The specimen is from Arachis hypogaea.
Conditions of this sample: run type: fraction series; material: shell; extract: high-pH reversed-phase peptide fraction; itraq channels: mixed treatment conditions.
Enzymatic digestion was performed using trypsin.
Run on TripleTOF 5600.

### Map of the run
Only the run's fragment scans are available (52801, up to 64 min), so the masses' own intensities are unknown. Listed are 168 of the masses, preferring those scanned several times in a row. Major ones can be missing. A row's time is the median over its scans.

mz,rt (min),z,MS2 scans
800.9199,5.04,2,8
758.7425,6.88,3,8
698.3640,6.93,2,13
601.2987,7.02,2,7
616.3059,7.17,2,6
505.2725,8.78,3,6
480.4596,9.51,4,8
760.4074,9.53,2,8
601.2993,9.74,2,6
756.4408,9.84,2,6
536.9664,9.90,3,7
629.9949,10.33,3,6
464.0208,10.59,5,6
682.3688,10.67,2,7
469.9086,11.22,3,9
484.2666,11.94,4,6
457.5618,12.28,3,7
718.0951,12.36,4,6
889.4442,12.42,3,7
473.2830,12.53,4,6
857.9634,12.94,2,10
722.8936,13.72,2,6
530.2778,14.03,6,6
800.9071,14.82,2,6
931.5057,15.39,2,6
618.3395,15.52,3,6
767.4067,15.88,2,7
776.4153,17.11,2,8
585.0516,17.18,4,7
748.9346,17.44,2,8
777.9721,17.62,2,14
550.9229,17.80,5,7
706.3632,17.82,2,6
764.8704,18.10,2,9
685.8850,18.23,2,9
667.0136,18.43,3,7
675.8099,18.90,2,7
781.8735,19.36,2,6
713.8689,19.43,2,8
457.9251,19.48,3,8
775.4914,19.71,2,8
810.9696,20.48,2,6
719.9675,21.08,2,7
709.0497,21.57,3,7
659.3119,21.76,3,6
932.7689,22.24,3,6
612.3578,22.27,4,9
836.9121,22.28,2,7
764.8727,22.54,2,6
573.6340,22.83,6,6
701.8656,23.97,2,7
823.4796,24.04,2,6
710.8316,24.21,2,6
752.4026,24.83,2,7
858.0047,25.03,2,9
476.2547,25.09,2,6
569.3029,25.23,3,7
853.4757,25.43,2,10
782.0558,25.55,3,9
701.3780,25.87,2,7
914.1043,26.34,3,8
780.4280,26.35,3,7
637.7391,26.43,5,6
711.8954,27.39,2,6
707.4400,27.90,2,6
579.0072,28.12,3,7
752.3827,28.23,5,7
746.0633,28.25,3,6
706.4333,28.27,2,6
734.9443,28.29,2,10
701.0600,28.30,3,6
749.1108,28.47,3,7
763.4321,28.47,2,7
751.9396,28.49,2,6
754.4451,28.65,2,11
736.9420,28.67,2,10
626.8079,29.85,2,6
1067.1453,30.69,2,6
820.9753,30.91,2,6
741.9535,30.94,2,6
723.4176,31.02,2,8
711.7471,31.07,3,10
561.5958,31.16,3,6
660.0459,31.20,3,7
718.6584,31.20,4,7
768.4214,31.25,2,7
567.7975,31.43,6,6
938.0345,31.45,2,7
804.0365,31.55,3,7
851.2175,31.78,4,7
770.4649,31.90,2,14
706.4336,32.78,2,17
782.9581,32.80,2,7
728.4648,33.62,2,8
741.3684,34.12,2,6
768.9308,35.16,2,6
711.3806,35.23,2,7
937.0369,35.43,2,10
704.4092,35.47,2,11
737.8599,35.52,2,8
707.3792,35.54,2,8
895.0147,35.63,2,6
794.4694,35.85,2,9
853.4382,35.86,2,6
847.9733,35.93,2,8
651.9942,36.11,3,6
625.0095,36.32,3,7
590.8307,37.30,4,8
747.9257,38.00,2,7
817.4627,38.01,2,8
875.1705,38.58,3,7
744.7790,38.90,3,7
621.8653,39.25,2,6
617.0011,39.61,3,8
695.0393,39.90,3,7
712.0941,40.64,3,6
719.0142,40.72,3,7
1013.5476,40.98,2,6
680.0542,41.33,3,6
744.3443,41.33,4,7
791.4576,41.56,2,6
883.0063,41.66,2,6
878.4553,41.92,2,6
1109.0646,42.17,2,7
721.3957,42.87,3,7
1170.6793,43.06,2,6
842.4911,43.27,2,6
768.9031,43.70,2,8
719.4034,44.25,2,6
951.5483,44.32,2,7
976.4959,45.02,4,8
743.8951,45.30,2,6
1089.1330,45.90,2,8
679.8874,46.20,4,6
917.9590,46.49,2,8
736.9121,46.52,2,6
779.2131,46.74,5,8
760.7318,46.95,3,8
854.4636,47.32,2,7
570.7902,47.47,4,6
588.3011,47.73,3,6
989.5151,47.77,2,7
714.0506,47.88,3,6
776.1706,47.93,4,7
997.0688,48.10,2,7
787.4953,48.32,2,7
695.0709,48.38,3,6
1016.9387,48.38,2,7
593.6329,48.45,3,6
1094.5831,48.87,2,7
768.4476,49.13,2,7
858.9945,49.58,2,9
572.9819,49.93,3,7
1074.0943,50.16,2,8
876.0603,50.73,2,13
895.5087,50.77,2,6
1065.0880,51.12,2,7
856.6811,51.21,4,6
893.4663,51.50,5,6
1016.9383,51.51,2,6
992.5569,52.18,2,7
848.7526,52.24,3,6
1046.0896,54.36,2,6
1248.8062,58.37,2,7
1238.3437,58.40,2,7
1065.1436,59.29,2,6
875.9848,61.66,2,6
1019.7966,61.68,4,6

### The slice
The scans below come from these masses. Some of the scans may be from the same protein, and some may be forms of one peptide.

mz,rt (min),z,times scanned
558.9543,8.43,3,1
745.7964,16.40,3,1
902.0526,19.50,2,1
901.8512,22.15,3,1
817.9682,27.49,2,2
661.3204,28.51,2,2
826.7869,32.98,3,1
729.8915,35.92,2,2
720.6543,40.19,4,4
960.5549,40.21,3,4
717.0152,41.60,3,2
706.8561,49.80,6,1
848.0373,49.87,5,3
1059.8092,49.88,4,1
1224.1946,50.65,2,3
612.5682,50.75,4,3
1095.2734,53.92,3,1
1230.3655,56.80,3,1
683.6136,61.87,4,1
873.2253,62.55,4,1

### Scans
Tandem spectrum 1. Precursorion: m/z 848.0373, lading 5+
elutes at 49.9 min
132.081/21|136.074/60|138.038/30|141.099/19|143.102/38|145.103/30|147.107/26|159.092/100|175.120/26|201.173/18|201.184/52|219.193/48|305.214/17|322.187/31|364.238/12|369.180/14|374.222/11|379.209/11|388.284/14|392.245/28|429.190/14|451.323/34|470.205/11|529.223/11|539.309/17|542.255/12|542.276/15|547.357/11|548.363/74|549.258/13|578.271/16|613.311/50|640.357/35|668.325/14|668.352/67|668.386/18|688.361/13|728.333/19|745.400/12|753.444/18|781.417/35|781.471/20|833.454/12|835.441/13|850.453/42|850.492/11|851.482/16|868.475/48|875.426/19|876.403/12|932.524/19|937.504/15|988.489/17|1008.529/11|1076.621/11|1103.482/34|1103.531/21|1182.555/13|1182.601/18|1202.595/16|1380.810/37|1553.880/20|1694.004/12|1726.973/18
Peptide candidates:
1. [+304.2054]-SFELSWQFYGDNVGDTVLFGDSSPESSK[+304.2054]PK[+304.2054] (fairly high)
Source protein: monodehydroascorbate reductase (NADH) (Ahy_A02g005596, A0A445E7N6)
Labelled peaks: 136.074 is imm(Y), 159.092 is imm(W), 392.245 is b1, 451.323 is y1, 539.309 is b2, 548.363 is y2, 640.357 is a3, 668.352 is b3, 850.453 is b5-H2O, 868.475 is b5, 937.504 is y12^2, 1182.601 is b7, 1380.810 is y7, 1726.973 is y11

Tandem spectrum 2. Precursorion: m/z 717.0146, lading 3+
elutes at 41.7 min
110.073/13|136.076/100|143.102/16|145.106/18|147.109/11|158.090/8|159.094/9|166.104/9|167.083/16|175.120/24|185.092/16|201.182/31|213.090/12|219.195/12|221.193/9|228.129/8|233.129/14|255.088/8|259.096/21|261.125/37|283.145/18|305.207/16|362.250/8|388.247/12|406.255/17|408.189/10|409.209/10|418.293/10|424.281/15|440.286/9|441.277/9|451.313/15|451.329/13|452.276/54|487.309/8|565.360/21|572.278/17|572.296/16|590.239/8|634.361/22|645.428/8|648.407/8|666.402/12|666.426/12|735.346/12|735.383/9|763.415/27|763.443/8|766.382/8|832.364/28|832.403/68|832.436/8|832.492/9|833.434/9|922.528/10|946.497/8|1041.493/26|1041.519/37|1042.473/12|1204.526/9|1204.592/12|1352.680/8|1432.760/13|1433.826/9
Peptide candidates:
1. [+304.2054]-TVEEYDYLPYFYSR (high)
Source protein: monodehydroascorbate reductase (NADH) (Ahy_A02g005596, A0A445E7N6)
Labelled peaks: 136.076 is imm(Y), 158.090 is y1-NH3, 175.120 is y1, 406.255 is b1, 408.189 is y3-NH3, 487.309 is b2-H2O, 572.278 is y4, 634.361 is b3, 735.346 is y5, 763.415 is b4, 832.403 is y6, 1041.493 is b6

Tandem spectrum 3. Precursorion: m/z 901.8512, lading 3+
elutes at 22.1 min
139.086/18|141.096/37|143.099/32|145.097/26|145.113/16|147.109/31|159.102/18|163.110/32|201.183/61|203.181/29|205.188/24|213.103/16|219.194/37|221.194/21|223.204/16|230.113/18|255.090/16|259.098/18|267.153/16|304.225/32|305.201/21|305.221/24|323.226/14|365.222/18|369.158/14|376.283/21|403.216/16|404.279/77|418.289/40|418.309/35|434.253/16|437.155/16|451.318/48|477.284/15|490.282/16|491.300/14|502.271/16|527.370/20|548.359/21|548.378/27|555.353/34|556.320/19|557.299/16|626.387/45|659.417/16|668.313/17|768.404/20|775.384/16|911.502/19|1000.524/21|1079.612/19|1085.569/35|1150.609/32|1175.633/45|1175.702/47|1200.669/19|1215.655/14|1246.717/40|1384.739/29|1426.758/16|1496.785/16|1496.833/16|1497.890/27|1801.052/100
Peptide candidates:
1. [+304.2054]-VPPAVNQVELHPQWQQPK[+304.2054] (very low)
2. [+304.2054]-LNQLWVGGAPERFARRPK[+304.2054] (very low)
Source protein: NADP-dependent oxidoreductase domain-containing protein (Ahy_B02g060791, A0A445AJC3), if the peptide is right
Labelled peaks for the leading candidate: 376.283 is a1, 404.279 is b1, 451.318 is y1, 548.378 is y2, 911.502 is y12^2, 1150.609 is y17^2, 1215.655 is y7

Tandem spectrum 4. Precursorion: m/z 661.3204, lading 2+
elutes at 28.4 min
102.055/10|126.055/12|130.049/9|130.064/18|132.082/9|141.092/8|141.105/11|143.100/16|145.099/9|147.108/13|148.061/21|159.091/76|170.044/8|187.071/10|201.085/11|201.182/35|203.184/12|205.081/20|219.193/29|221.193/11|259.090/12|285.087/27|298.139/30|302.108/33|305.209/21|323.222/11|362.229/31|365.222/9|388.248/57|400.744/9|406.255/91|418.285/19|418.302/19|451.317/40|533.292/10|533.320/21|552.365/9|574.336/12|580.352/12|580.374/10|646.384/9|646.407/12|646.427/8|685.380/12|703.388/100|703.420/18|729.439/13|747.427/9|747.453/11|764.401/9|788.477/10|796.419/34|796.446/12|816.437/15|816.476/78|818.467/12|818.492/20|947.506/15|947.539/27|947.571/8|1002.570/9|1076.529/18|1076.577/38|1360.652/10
Peptide candidates:
1. [+304.2054]-TPAELWDGE (high)
Source protein: NADP-dependent oxidoreductase domain-containing protein (Ahy_B02g060791, A0A445AJC3)
Labelled peaks: 102.055 is imm(E), 130.049 is y1-H2O, 148.061 is y1, 159.091 is imm(W), 187.071 is y2-H2O, 205.081 is y2, 298.139 is int(PAE), 305.209 is intact tag, 406.255 is b1, 685.380 is b4-H2O, 703.388 is b4, 788.477 is a5, 816.476 is b5, 1002.570 is b6

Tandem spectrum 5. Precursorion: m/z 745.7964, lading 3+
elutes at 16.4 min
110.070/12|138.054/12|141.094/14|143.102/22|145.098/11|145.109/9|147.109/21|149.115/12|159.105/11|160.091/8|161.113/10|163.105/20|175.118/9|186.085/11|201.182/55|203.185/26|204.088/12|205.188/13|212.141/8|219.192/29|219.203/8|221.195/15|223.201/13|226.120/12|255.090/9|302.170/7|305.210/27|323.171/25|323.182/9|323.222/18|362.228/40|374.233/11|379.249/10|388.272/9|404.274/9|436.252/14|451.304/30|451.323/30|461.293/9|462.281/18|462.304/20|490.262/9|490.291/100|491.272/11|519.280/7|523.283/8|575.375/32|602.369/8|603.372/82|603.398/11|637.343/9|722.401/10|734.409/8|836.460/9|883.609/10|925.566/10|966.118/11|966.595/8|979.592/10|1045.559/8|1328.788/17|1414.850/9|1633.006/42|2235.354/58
Peptide candidates:
1. [+304.2054]-GQIPPQISNLK[+304.2054]K[+304.2054] (fairly high)
Source protein: Leucine-rich repeat-containing N-terminal plant-type domain-containing protein (Ahy_A03g010486, A0A445DM99)
Labelled peaks: 305.210 is intact tag, 323.171 is int(PPQ), 362.228 is b1, 436.252 is int(QIPP), 451.323 is y1, 462.304 is a2, 490.291 is b2, 523.283 is int(PPQIS), 575.375 is a3, 603.372 is b3, 883.609 is y2, 1633.006 is y9

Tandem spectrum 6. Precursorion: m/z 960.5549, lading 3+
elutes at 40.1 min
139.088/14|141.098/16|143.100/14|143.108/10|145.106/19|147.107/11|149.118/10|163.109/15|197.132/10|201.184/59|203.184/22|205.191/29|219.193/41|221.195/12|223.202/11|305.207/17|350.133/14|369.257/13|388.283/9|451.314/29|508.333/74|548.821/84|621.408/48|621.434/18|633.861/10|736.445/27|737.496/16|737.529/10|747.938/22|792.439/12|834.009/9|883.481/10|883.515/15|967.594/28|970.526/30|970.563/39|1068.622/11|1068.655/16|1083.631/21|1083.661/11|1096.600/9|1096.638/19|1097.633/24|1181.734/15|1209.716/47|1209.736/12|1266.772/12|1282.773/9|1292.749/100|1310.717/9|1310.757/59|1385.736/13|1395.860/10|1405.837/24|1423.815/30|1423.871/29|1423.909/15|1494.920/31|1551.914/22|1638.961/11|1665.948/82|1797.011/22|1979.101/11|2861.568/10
Peptide candidates:
1. [+304.2054]-K[+304.2054]TEEITLAGNMLSFDIGK[+304.2054] (high)
Source protein: Leucine-rich repeat-containing N-terminal plant-type domain-containing protein (Ahy_A03g010486, A0A445DM99)
Labelled peaks: 350.133 is int(SFD), 369.257 is b1^2, 451.314 is y1, 508.333 is y2, 548.821 is b4^2, 621.434 is y3, 736.445 is y4, 737.496 is b1, 747.938 is b8^2, 883.481 is y14-H2O^2, 883.515 is y5, 967.594 is b3, 970.563 is y6, 1083.631 is y7, 1096.638 is b4, 1097.633 is b4 iso1, 1181.734 is a5, 1209.736 is b5, 1282.773 is a6, 1292.749 is b6-H2O, 1310.717 is y9-H2O, 1310.757 is b6, 1385.736 is y10, 1395.860 is a7, 1405.837 is b7-H2O, 1423.871 is b7, 1494.920 is b8, 1551.914 is b9, 1665.948 is b10, 1797.011 is b11, 1979.101 is b13-H2O

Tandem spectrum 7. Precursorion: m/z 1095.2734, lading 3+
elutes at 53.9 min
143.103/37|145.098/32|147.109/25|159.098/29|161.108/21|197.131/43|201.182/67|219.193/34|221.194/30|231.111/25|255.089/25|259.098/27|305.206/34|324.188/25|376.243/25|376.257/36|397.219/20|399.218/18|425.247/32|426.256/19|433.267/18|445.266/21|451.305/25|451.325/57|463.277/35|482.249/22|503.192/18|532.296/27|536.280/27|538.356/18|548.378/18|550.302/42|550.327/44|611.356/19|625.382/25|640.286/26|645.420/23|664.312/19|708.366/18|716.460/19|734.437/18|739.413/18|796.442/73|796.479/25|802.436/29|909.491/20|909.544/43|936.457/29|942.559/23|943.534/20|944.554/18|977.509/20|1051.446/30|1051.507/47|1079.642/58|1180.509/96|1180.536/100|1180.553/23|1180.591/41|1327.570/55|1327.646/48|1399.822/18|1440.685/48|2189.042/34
Peptide candidates:
1. [+304.2054]-ASSPSSDDEFLQVPVIDLGLIGNSSK[+304.2054] (high)
Source protein: Deacetoxyvindoline 4-hydroxylase (Ahy_B09g096771, A0A444XM63)
Labelled peaks: 376.243 is b1, 445.266 is b2-H2O, 451.325 is y1, 463.277 is b2, 532.296 is b3-H2O, 538.356 is y2, 625.382 is y3, 739.413 is y4, 796.442 is y5, 909.544 is y6, 936.457 is b7, 1079.642 is y8, 1180.536 is b9, 1327.570 is b10, 1440.685 is b11

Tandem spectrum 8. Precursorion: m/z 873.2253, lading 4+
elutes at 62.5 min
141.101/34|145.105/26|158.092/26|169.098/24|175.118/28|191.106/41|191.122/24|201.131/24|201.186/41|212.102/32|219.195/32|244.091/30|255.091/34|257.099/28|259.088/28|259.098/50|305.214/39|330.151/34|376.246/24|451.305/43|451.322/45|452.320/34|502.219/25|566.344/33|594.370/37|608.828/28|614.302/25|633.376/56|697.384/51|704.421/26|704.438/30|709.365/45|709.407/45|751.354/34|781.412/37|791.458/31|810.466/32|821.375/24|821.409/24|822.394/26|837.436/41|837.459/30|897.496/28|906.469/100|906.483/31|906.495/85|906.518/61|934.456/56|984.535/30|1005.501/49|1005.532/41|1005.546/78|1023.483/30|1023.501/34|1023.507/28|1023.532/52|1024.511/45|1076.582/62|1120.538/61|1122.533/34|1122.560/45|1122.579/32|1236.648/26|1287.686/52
Peptide candidates:
1. [+304.2054]-SAGIASDVAASALVGASNVFGTAIASSLMDK[+304.2054] (fairly high)
Source protein: Major facilitator superfamily (MFS) profile domain-containing protein (Ahy_B10g105908, A0A444X956)
Labelled peaks: 305.214 is intact tag, 451.322 is y1, 566.344 is y2, 633.376 is b4, 697.384 is y3, 704.421 is b5, 791.458 is b6, 810.466 is y4, 897.496 is y5, 906.483 is b7, 984.535 is y6, 1005.546 is b8, 1076.582 is b9, 1287.686 is b12-H2O

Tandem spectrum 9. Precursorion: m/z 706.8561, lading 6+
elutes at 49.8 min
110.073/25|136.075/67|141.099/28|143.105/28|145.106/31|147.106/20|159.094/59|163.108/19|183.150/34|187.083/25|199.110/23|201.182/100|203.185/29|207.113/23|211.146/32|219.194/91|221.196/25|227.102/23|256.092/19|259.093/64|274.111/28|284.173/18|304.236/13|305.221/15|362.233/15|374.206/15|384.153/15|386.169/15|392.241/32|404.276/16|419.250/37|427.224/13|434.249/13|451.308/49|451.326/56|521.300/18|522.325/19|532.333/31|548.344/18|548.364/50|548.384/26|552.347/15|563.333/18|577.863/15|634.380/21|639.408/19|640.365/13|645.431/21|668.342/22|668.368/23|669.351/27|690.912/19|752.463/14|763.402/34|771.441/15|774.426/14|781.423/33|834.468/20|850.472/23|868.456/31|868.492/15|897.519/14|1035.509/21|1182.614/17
Same neutral mass as scan 1, at another charge and at about the same time. The peaks in common include that scan's b1, b5, b7, y1 and y2.
Peptide candidates:
1. [+304.2054]-SFELSWQFYGDNVGDTVLFGDSSPESSK[+304.2054]PK[+304.2054] (fairly high)
Source protein: monodehydroascorbate reductase (NADH) (Ahy_A02g005596, A0A445E7N6)
Labelled peaks: 136.075 is imm(Y), 159.094 is imm(W), 392.241 is b1, 451.326 is y1, 521.300 is b2-H2O, 548.364 is y2, 577.863 is y5^2, 640.365 is a3, 668.368 is b3, 690.912 is y7^2, 781.423 is b4, 850.472 is b5-H2O, 868.456 is b5, 1182.614 is b7

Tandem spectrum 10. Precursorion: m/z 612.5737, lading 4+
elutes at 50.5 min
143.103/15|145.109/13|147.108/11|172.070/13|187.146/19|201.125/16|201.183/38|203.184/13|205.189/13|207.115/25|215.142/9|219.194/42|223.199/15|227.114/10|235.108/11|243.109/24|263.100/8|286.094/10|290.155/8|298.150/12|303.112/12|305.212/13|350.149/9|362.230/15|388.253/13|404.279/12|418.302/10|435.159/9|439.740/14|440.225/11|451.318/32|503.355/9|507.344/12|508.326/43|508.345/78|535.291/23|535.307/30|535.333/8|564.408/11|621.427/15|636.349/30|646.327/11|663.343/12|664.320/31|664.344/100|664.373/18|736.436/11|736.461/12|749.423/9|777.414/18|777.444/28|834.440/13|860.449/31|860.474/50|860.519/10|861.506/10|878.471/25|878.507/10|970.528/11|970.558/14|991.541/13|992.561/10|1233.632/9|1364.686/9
Relative to scan 6, the neutral mass is about 432.38 Da lighter. Shared peaks include scan 6's y1, y2, y3, y4 and y6.
Peptide candidates:
1. [+304.2054]-TEEITLAGNMLSFDIGK[+304.2054] (high)
Source protein: Leucine-rich repeat-containing N-terminal plant-type domain-containing protein (Ahy_A03g010486, A0A445DM99)
Labelled peaks: 243.109 is int(AGN), 303.112 is int(GNM), 305.212 is intact tag, 451.318 is y1, 508.345 is y2, 535.307 is b2, 621.427 is y3, 636.349 is a3, 646.327 is b3-H2O, 664.344 is b3, 736.461 is y4, 777.444 is b4, 860.474 is b5-H2O, 878.471 is b5, 970.558 is y6, 1364.686 is b10

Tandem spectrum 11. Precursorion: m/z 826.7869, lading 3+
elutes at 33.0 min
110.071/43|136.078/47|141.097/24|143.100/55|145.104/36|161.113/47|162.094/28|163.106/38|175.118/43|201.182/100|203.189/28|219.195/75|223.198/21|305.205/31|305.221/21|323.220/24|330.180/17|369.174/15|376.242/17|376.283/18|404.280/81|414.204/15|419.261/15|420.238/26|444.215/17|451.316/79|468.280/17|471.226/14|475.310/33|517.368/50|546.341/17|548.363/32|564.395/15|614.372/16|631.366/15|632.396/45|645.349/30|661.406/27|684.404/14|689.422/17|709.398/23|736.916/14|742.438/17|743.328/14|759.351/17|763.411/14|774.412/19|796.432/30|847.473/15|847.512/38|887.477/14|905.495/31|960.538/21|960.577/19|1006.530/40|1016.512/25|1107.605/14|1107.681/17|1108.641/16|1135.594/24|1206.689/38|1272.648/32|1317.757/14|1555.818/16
Peptide candidates:
1. [+304.2054]-VIDGTGLFVHETYGAYK[+304.2054] (high)
Source protein: NADP-dependent oxidoreductase domain-containing protein (Ahy_B02g060791, A0A445AJC3)
Labelled peaks: 110.071 is imm(H), 136.078 is imm(Y), 376.283 is a1, 404.280 is b1, 451.316 is y1, 517.368 is b2, 614.372 is y2, 632.396 is b3, 689.422 is b4, 736.916 is b11^2, 742.438 is y4, 847.473 is b6, 905.495 is y5, 960.577 is b7, 1135.594 is y7, 1206.689 is b9, 1272.648 is y8, 1555.818 is b12-H2O

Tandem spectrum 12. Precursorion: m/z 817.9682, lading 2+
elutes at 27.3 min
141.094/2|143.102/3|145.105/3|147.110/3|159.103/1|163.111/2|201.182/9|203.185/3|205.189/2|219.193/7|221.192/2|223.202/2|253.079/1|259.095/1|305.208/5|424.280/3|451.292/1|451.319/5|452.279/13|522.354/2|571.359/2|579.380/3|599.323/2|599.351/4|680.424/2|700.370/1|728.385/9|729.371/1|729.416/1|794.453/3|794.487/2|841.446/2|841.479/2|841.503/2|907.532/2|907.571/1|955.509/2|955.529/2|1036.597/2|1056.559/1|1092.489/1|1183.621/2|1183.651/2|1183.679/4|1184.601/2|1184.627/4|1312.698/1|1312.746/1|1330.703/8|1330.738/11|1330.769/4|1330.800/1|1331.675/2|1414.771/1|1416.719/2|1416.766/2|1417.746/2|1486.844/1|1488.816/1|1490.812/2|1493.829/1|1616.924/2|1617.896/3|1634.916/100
Peptide candidates:
1. [+304.2054]-FFELNTGAK[+304.2054] (high)
Source protein: NADP-dependent oxidoreductase domain-containing protein (Ahy_B02g060791, A0A445AJC3)
Labelled peaks: 424.280 is a1, 451.319 is y1, 452.279 is b1, 522.354 is y2, 571.359 is a2, 579.380 is y3, 599.351 is b2, 680.424 is y4, 728.385 is b3, 794.453 is y5, 841.479 is b4, 955.529 is b5, 1036.597 is y7, 1056.559 is b6, 1183.651 is y8, 1184.627 is b8

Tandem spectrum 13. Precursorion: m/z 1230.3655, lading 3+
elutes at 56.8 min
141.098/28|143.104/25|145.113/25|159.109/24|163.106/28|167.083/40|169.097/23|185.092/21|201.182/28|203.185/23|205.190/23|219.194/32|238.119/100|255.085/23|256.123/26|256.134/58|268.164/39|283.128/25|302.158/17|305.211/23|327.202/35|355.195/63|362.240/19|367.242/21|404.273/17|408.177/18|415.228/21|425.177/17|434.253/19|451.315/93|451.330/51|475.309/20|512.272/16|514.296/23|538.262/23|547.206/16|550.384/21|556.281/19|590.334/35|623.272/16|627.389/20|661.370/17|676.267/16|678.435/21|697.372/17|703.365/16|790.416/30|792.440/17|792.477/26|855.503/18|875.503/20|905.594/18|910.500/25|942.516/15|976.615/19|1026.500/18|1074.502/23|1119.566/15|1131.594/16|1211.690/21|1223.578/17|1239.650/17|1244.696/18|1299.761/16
Peptide candidates:
1. [+304.2054]-GLDAELLDLSWNK[+304.2054]LEGDGSVLFGAEK[+304.2054] (fairly high)
Source protein: Leucine-rich repeat-containing N-terminal plant-type domain-containing protein (Ahy_A03g010486, A0A445DM99)
Labelled peaks: 305.211 is intact tag, 362.240 is b1, 451.315 is y1, 475.309 is b2, 590.334 is b3, 661.370 is b4, 790.416 is b5, 855.503 is y5, 1131.594 is b8, 1211.690 is y9, 1239.650 is b17^2, 1244.696 is b9

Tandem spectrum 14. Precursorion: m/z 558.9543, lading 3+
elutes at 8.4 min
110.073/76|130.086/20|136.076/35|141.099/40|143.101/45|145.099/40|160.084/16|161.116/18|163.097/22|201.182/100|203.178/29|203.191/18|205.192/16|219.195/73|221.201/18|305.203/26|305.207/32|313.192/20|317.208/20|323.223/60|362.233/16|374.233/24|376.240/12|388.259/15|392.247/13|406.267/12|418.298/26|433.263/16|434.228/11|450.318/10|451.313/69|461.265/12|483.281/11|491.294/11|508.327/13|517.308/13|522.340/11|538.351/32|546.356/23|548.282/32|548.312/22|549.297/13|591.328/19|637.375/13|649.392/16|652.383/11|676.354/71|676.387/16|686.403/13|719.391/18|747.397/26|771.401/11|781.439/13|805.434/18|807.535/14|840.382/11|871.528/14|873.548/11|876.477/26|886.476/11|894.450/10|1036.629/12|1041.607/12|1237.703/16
Peptide candidates:
1. [+304.2054]-GADAGAFDQSK[+304.2054] (fairly high)
Source protein: RRM domain-containing protein (Ahy_B04g068942, A0A444ZB65)
Labelled peaks: 362.233 is b1, 433.263 is b2, 451.313 is y1, 538.351 is y2, 649.392 is y3-NH3, 676.354 is b5, 747.397 is b6, 781.439 is y4, 894.450 is b7

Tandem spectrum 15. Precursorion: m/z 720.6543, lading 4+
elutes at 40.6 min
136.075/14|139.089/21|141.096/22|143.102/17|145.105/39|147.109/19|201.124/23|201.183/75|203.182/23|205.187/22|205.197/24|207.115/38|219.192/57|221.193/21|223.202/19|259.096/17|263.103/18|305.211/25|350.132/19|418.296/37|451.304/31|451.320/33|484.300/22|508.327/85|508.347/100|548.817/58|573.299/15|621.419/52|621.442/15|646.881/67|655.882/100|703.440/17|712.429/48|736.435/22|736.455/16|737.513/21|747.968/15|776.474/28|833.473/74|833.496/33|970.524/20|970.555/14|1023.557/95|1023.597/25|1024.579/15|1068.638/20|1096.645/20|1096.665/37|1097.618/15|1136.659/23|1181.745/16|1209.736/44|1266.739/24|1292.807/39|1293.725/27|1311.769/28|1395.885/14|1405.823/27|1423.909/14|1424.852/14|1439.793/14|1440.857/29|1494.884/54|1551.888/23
The same neutral mass as scan 6, in a different charge state. The peaks in common include scan 6's b1, b4, b4^2, b5, y1, y3, y4 and y6.
Peptide candidates:
1. [+304.2054]-K[+304.2054]TEEITLAGNMLSFDIGK[+304.2054] (high)
Source protein: Leucine-rich repeat-containing N-terminal plant-type domain-containing protein (Ahy_A03g010486, A0A445DM99)
Labelled peaks: 305.211 is intact tag, 350.132 is int(SFD), 451.320 is y1, 484.300 is b3^2, 508.347 is y2, 548.817 is b4^2, 621.419 is y3, 646.881 is b6-H2O^2, 655.882 is b6^2, 703.440 is b7-H2O^2, 712.429 is b7^2, 736.455 is y4, 737.513 is b1, 776.474 is b9^2, 833.496 is b10^2, 970.555 is y6, 1096.645 is b4, 1209.736 is b5, 1293.725 is b6-NH3, 1405.823 is b7-H2O, 1494.884 is b8

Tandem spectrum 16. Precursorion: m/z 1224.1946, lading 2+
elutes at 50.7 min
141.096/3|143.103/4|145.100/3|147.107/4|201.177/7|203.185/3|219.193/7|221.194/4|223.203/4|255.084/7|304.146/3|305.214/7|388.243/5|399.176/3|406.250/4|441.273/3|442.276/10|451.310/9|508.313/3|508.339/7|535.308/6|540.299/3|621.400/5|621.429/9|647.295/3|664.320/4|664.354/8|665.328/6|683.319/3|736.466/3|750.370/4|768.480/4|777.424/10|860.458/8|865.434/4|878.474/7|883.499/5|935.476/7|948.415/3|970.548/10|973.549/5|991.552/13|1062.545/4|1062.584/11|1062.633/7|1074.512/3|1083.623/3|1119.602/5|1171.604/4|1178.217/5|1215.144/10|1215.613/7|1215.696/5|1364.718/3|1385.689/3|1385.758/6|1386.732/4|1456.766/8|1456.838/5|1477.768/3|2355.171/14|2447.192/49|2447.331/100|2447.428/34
The same neutral mass as scan 10, at another charge and at about the same time. The peaks in common include scan 10's b2, b3, b5, y1, y2, y3 and y6.
Peptide candidates:
1. [+304.2054]-TEEITLAGNMLSFDIGK[+304.2054] (high)
Source protein: Leucine-rich repeat-containing N-terminal plant-type domain-containing protein (Ahy_A03g010486, A0A445DM99)
Labelled peaks: 451.310 is y1, 508.339 is y2, 535.308 is b2, 621.429 is y3, 664.354 is b3, 777.424 is b4, 860.458 is b5-H2O, 878.474 is b5, 883.499 is y14-H2O^2, 970.548 is y6, 973.549 is b6-H2O, 991.552 is b6, 1062.584 is b7, 1083.623 is y7, 1119.602 is b8, 1215.144 is prec-H2O^2, 1364.718 is b10, 1385.758 is y10, 1456.766 is y11, 1477.768 is b11, 2447.331 is prec

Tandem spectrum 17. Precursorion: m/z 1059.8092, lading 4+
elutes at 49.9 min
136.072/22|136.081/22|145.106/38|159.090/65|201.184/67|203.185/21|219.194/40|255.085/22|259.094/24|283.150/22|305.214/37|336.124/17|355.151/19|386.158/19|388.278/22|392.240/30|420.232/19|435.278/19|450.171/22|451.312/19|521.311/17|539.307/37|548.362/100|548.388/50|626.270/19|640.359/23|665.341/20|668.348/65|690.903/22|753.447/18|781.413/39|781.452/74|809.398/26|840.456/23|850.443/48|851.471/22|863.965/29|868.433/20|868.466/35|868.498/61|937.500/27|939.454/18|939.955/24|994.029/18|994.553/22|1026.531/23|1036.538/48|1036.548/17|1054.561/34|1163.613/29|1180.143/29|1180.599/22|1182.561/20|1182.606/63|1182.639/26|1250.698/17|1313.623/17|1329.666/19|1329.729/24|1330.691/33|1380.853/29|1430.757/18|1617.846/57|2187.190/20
Same neutral mass as scan 1, at another charge and at about the same time. Shared peaks include scan 1's b1, b2, b3, b5, b7, y1, y2 and y12^2.
Peptide candidates:
1. [+304.2054]-SFELSWQFYGDNVGDTVLFGDSSPESSK[+304.2054]PK[+304.2054] (high)
Source protein: monodehydroascorbate reductase (NADH) (Ahy_A02g005596, A0A445E7N6)
Labelled peaks: 136.072 is imm(Y), 159.090 is imm(W), 392.240 is b1, 451.312 is y1, 539.307 is b2, 548.362 is y2, 640.359 is a3, 668.348 is b3, 690.903 is y7^2, 850.443 is b5-H2O, 863.965 is y11^2, 868.466 is b5, 937.500 is y12^2, 994.029 is y13^2, 1036.538 is b6-H2O, 1180.143 is y17^2, 1182.606 is b7, 1329.666 is b8, 2187.190 is y15

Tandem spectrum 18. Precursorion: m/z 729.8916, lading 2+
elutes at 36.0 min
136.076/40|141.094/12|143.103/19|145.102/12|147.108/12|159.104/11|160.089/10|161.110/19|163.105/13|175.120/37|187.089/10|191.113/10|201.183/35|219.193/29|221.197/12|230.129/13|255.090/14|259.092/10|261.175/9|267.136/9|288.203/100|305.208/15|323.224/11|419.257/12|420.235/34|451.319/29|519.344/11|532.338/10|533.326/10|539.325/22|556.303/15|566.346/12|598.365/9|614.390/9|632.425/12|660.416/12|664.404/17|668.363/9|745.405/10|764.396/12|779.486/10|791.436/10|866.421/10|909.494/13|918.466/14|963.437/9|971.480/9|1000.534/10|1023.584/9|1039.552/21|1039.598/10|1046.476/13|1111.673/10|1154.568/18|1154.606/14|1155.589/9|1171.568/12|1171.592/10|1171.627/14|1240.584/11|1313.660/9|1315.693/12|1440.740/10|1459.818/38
Peptide candidates:
1. [+304.2054]-DFTIQFDLR (high)
Source protein: Deacetoxyvindoline 4-hydroxylase (Ahy_B09g096771, A0A444XM63)
Labelled peaks: 175.120 is y1, 267.136 is y4-NH3^2, 288.203 is y2, 420.235 is b1, 668.363 is b3, 791.436 is y6, 909.494 is b5, 1039.552 is y8, 1154.568 is b7-NH3, 1171.592 is b7

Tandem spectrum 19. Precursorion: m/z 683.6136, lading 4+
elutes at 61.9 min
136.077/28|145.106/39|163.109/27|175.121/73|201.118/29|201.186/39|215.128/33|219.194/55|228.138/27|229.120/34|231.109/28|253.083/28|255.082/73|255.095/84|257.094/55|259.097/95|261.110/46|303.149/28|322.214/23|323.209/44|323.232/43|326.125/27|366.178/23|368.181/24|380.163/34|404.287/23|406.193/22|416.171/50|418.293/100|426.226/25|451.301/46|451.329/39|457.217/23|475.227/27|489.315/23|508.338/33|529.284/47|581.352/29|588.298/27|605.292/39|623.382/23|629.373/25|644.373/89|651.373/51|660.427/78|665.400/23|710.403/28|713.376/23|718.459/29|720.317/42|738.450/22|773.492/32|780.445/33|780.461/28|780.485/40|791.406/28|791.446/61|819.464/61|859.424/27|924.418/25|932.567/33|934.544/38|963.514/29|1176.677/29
Peptide candidates:
1. [+304.2054]-LYQAVEAASGLGSEFLFPSTLAR (medium)
Source protein: RNA helicase (Ahy_B05g078672, A0A444Z7P3), if the peptide is right
Labelled peaks: 136.077 is imm(Y), 175.121 is y1, 418.293 is b1, 581.352 is b2, 644.373 is y6, 780.461 is b4, 791.406 is y15^2, 791.446 is y7

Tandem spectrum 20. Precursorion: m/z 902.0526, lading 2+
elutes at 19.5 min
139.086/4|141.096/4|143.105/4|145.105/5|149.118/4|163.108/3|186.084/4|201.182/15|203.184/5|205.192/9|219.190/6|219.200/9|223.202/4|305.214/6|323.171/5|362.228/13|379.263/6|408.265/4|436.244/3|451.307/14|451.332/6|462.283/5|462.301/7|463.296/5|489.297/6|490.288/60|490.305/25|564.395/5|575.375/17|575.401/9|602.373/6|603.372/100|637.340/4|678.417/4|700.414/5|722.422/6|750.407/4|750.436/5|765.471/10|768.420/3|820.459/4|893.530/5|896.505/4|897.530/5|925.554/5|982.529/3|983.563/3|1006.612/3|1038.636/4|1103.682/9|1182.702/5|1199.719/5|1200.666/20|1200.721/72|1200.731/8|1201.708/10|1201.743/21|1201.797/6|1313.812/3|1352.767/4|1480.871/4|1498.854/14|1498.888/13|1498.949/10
Relative to scan 5, this peptide measures about 432.28 Da lighter. The peaks in common include scan 5's b1, b2 and b3. Shifted by that mass: scan 5's y9 to 1200.721 (y8 here).
Peptide candidates:
1. [+304.2054]-GQIPPQISNLK[+304.2054] (high)
Source protein: Leucine-rich repeat-containing N-terminal plant-type domain-containing protein (Ahy_A03g010486, A0A445DM99)
Labelled peaks: 323.171 is int(PPQ), 362.228 is b1, 451.307 is y1, 462.301 is a2, 490.288 is b2, 564.395 is y2, 575.375 is a3, 603.372 is b3, 700.414 is b4, 765.471 is y4, 893.530 is prec-NH3^2, 925.554 is b6, 1006.612 is y6, 1038.636 is b7, 1103.682 is y7, 1182.702 is y8-H2O, 1200.721 is y8, 1313.812 is y9, 1352.767 is b10

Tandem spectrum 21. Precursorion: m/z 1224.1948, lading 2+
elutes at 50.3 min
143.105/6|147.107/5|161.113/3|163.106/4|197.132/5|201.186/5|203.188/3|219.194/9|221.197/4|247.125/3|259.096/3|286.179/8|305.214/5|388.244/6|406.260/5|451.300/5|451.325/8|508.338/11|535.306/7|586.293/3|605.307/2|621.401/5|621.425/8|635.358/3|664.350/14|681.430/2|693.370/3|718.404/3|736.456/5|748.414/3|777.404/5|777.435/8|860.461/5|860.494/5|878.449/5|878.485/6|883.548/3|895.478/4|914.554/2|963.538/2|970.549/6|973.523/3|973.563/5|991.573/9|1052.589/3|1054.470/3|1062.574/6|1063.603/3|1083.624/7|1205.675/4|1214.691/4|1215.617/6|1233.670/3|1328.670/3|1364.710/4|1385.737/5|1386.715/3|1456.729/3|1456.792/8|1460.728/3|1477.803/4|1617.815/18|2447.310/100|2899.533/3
The same precursor as scan 16 and at about the same time. The peaks in common include scan 16's b6, b10, y2, y3, y6, y7, y10 and y11.
Peptide candidates:
1. [+304.2054]-TEEITLAGNMLSFDIGK[+304.2054] (high)
Source protein: Leucine-rich repeat-containing N-terminal plant-type domain-containing protein (Ahy_A03g010486, A0A445DM99)
Labelled peaks: 286.179 is int(TLA), 305.214 is intact tag, 406.260 is b1, 451.325 is y1, 508.338 is y2, 535.306 is b2, 621.425 is y3, 664.350 is b3, 693.370 is y10^2, 736.456 is y4, 777.435 is b4, 860.461 is b5-H2O, 878.485 is b5, 970.549 is y6, 973.563 is b6-H2O, 991.573 is b6, 1083.624 is y7, 1205.675 is a9, 1214.691 is y8, 1233.670 is b9, 1364.710 is b10, 1385.737 is y10, 1456.792 is y11, 1477.803 is b11

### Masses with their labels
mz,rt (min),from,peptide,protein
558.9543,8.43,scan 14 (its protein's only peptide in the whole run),[+304.2054]-GADAGAFDQSK[+304.2054],RRM domain-containing protein (A0A444ZB65) (rests on one peptide)
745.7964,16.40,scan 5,[+304.2054]-GQIPPQISNLK[+304.2054]K[+304.2054],Leucine-rich repeat-containing N-terminal plant-type domain-containing protein (A0A445DM99)
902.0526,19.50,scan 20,[+304.2054]-GQIPPQISNLK[+304.2054],Leucine-rich repeat-containing N-terminal plant-type domain-containing protein (A0A445DM99)
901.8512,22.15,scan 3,[+304.2054]-VPPAVNQVELHPQWQQPK[+304.2054] (only a guess),"NADP-dependent oxidoreductase domain-containing protein (A0A445AJC3), if the peptide is right"
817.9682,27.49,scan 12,[+304.2054]-FFELNTGAK[+304.2054],NADP-dependent oxidoreductase domain-containing protein (A0A445AJC3)
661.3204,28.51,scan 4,[+304.2054]-TPAELWDGE,NADP-dependent oxidoreductase domain-containing protein (A0A445AJC3)
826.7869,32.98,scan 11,[+304.2054]-VIDGTGLFVHETYGAYK[+304.2054],NADP-dependent oxidoreductase domain-containing protein (A0A445AJC3)
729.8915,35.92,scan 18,[+304.2054]-DFTIQFDLR,Deacetoxyvindoline 4-hydroxylase (A0A444XM63)
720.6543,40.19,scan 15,[+304.2054]-K[+304.2054]TEEITLAGNMLSFDIGK[+304.2054],Leucine-rich repeat-containing N-terminal plant-type domain-containing protein (A0A445DM99)
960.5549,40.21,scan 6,[+304.2054]-K[+304.2054]TEEITLAGNMLSFDIGK[+304.2054],Leucine-rich repeat-containing N-terminal plant-type domain-containing protein (A0A445DM99)
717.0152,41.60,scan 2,[+304.2054]-TVEEYDYLPYFYSR,monodehydroascorbate reductase (NADH) (A0A445E7N6)
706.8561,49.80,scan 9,[+304.2054]-SFELSWQFYGDNVGDTVLFGDSSPESSK[+304.2054]PK[+304.2054],monodehydroascorbate reductase (NADH) (A0A445E7N6)
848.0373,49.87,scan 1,[+304.2054]-SFELSWQFYGDNVGDTVLFGDSSPESSK[+304.2054]PK[+304.2054],monodehydroascorbate reductase (NADH) (A0A445E7N6)
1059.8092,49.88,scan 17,[+304.2054]-SFELSWQFYGDNVGDTVLFGDSSPESSK[+304.2054]PK[+304.2054],monodehydroascorbate reductase (NADH) (A0A445E7N6)
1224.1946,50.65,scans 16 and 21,[+304.2054]-TEEITLAGNMLSFDIGK[+304.2054],Leucine-rich repeat-containing N-terminal plant-type domain-containing protein (A0A445DM99)
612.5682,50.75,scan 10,[+304.2054]-TEEITLAGNMLSFDIGK[+304.2054],Leucine-rich repeat-containing N-terminal plant-type domain-containing protein (A0A445DM99)
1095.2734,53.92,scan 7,[+304.2054]-ASSPSSDDEFLQVPVIDLGLIGNSSK[+304.2054],Deacetoxyvindoline 4-hydroxylase (A0A444XM63)
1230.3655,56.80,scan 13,[+304.2054]-GLDAELLDLSWNK[+304.2054]LEGDGSVLFGAEK[+304.2054],Leucine-rich repeat-containing N-terminal plant-type domain-containing protein (A0A445DM99)
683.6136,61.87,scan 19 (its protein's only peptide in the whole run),[+304.2054]-LYQAVEAASGLGSEFLFPSTLAR (uncertain),"RNA helicase (A0A444Z7P3), if the peptide is right (rests on one peptide)"
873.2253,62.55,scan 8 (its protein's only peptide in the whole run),[+304.2054]-SAGIASDVAASALVGASNVFGTAIASSLMDK[+304.2054],Major facilitator superfamily (MFS) profile domain-containing protein (A0A444X956) (rests on one peptide)

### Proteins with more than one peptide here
- Scans 1, 2, 9 and 17: 2 peptides of monodehydroascorbate reductase (NADH) (Ahy_A02g005596, A0A445E7N6). These scans cover residues 336-379 of its 433 residues.
- Scans 4, 11 and 12: 3 peptides of NADP-dependent oxidoreductase domain-containing protein (Ahy_B02g060791, A0A445AJC3). These scans cover residues 7-15 and 303-328 of its 328 residues. Scan 3 may belong here too.
- Scans 5, 6, 10, 13, 15, 16, 20 and 21: 5 peptides of Leucine-rich repeat-containing N-terminal plant-type domain-containing protein (Ahy_A03g010486, A0A445DM99). These scans cover residues 116-127 and 222-265 of its 342 residues.
- Scans 7 and 18: 2 peptides of Deacetoxyvindoline 4-hydroxylase (Ahy_B09g096771, A0A444XM63). These scans cover residues 52-77 and 352-360 of its 372 residues.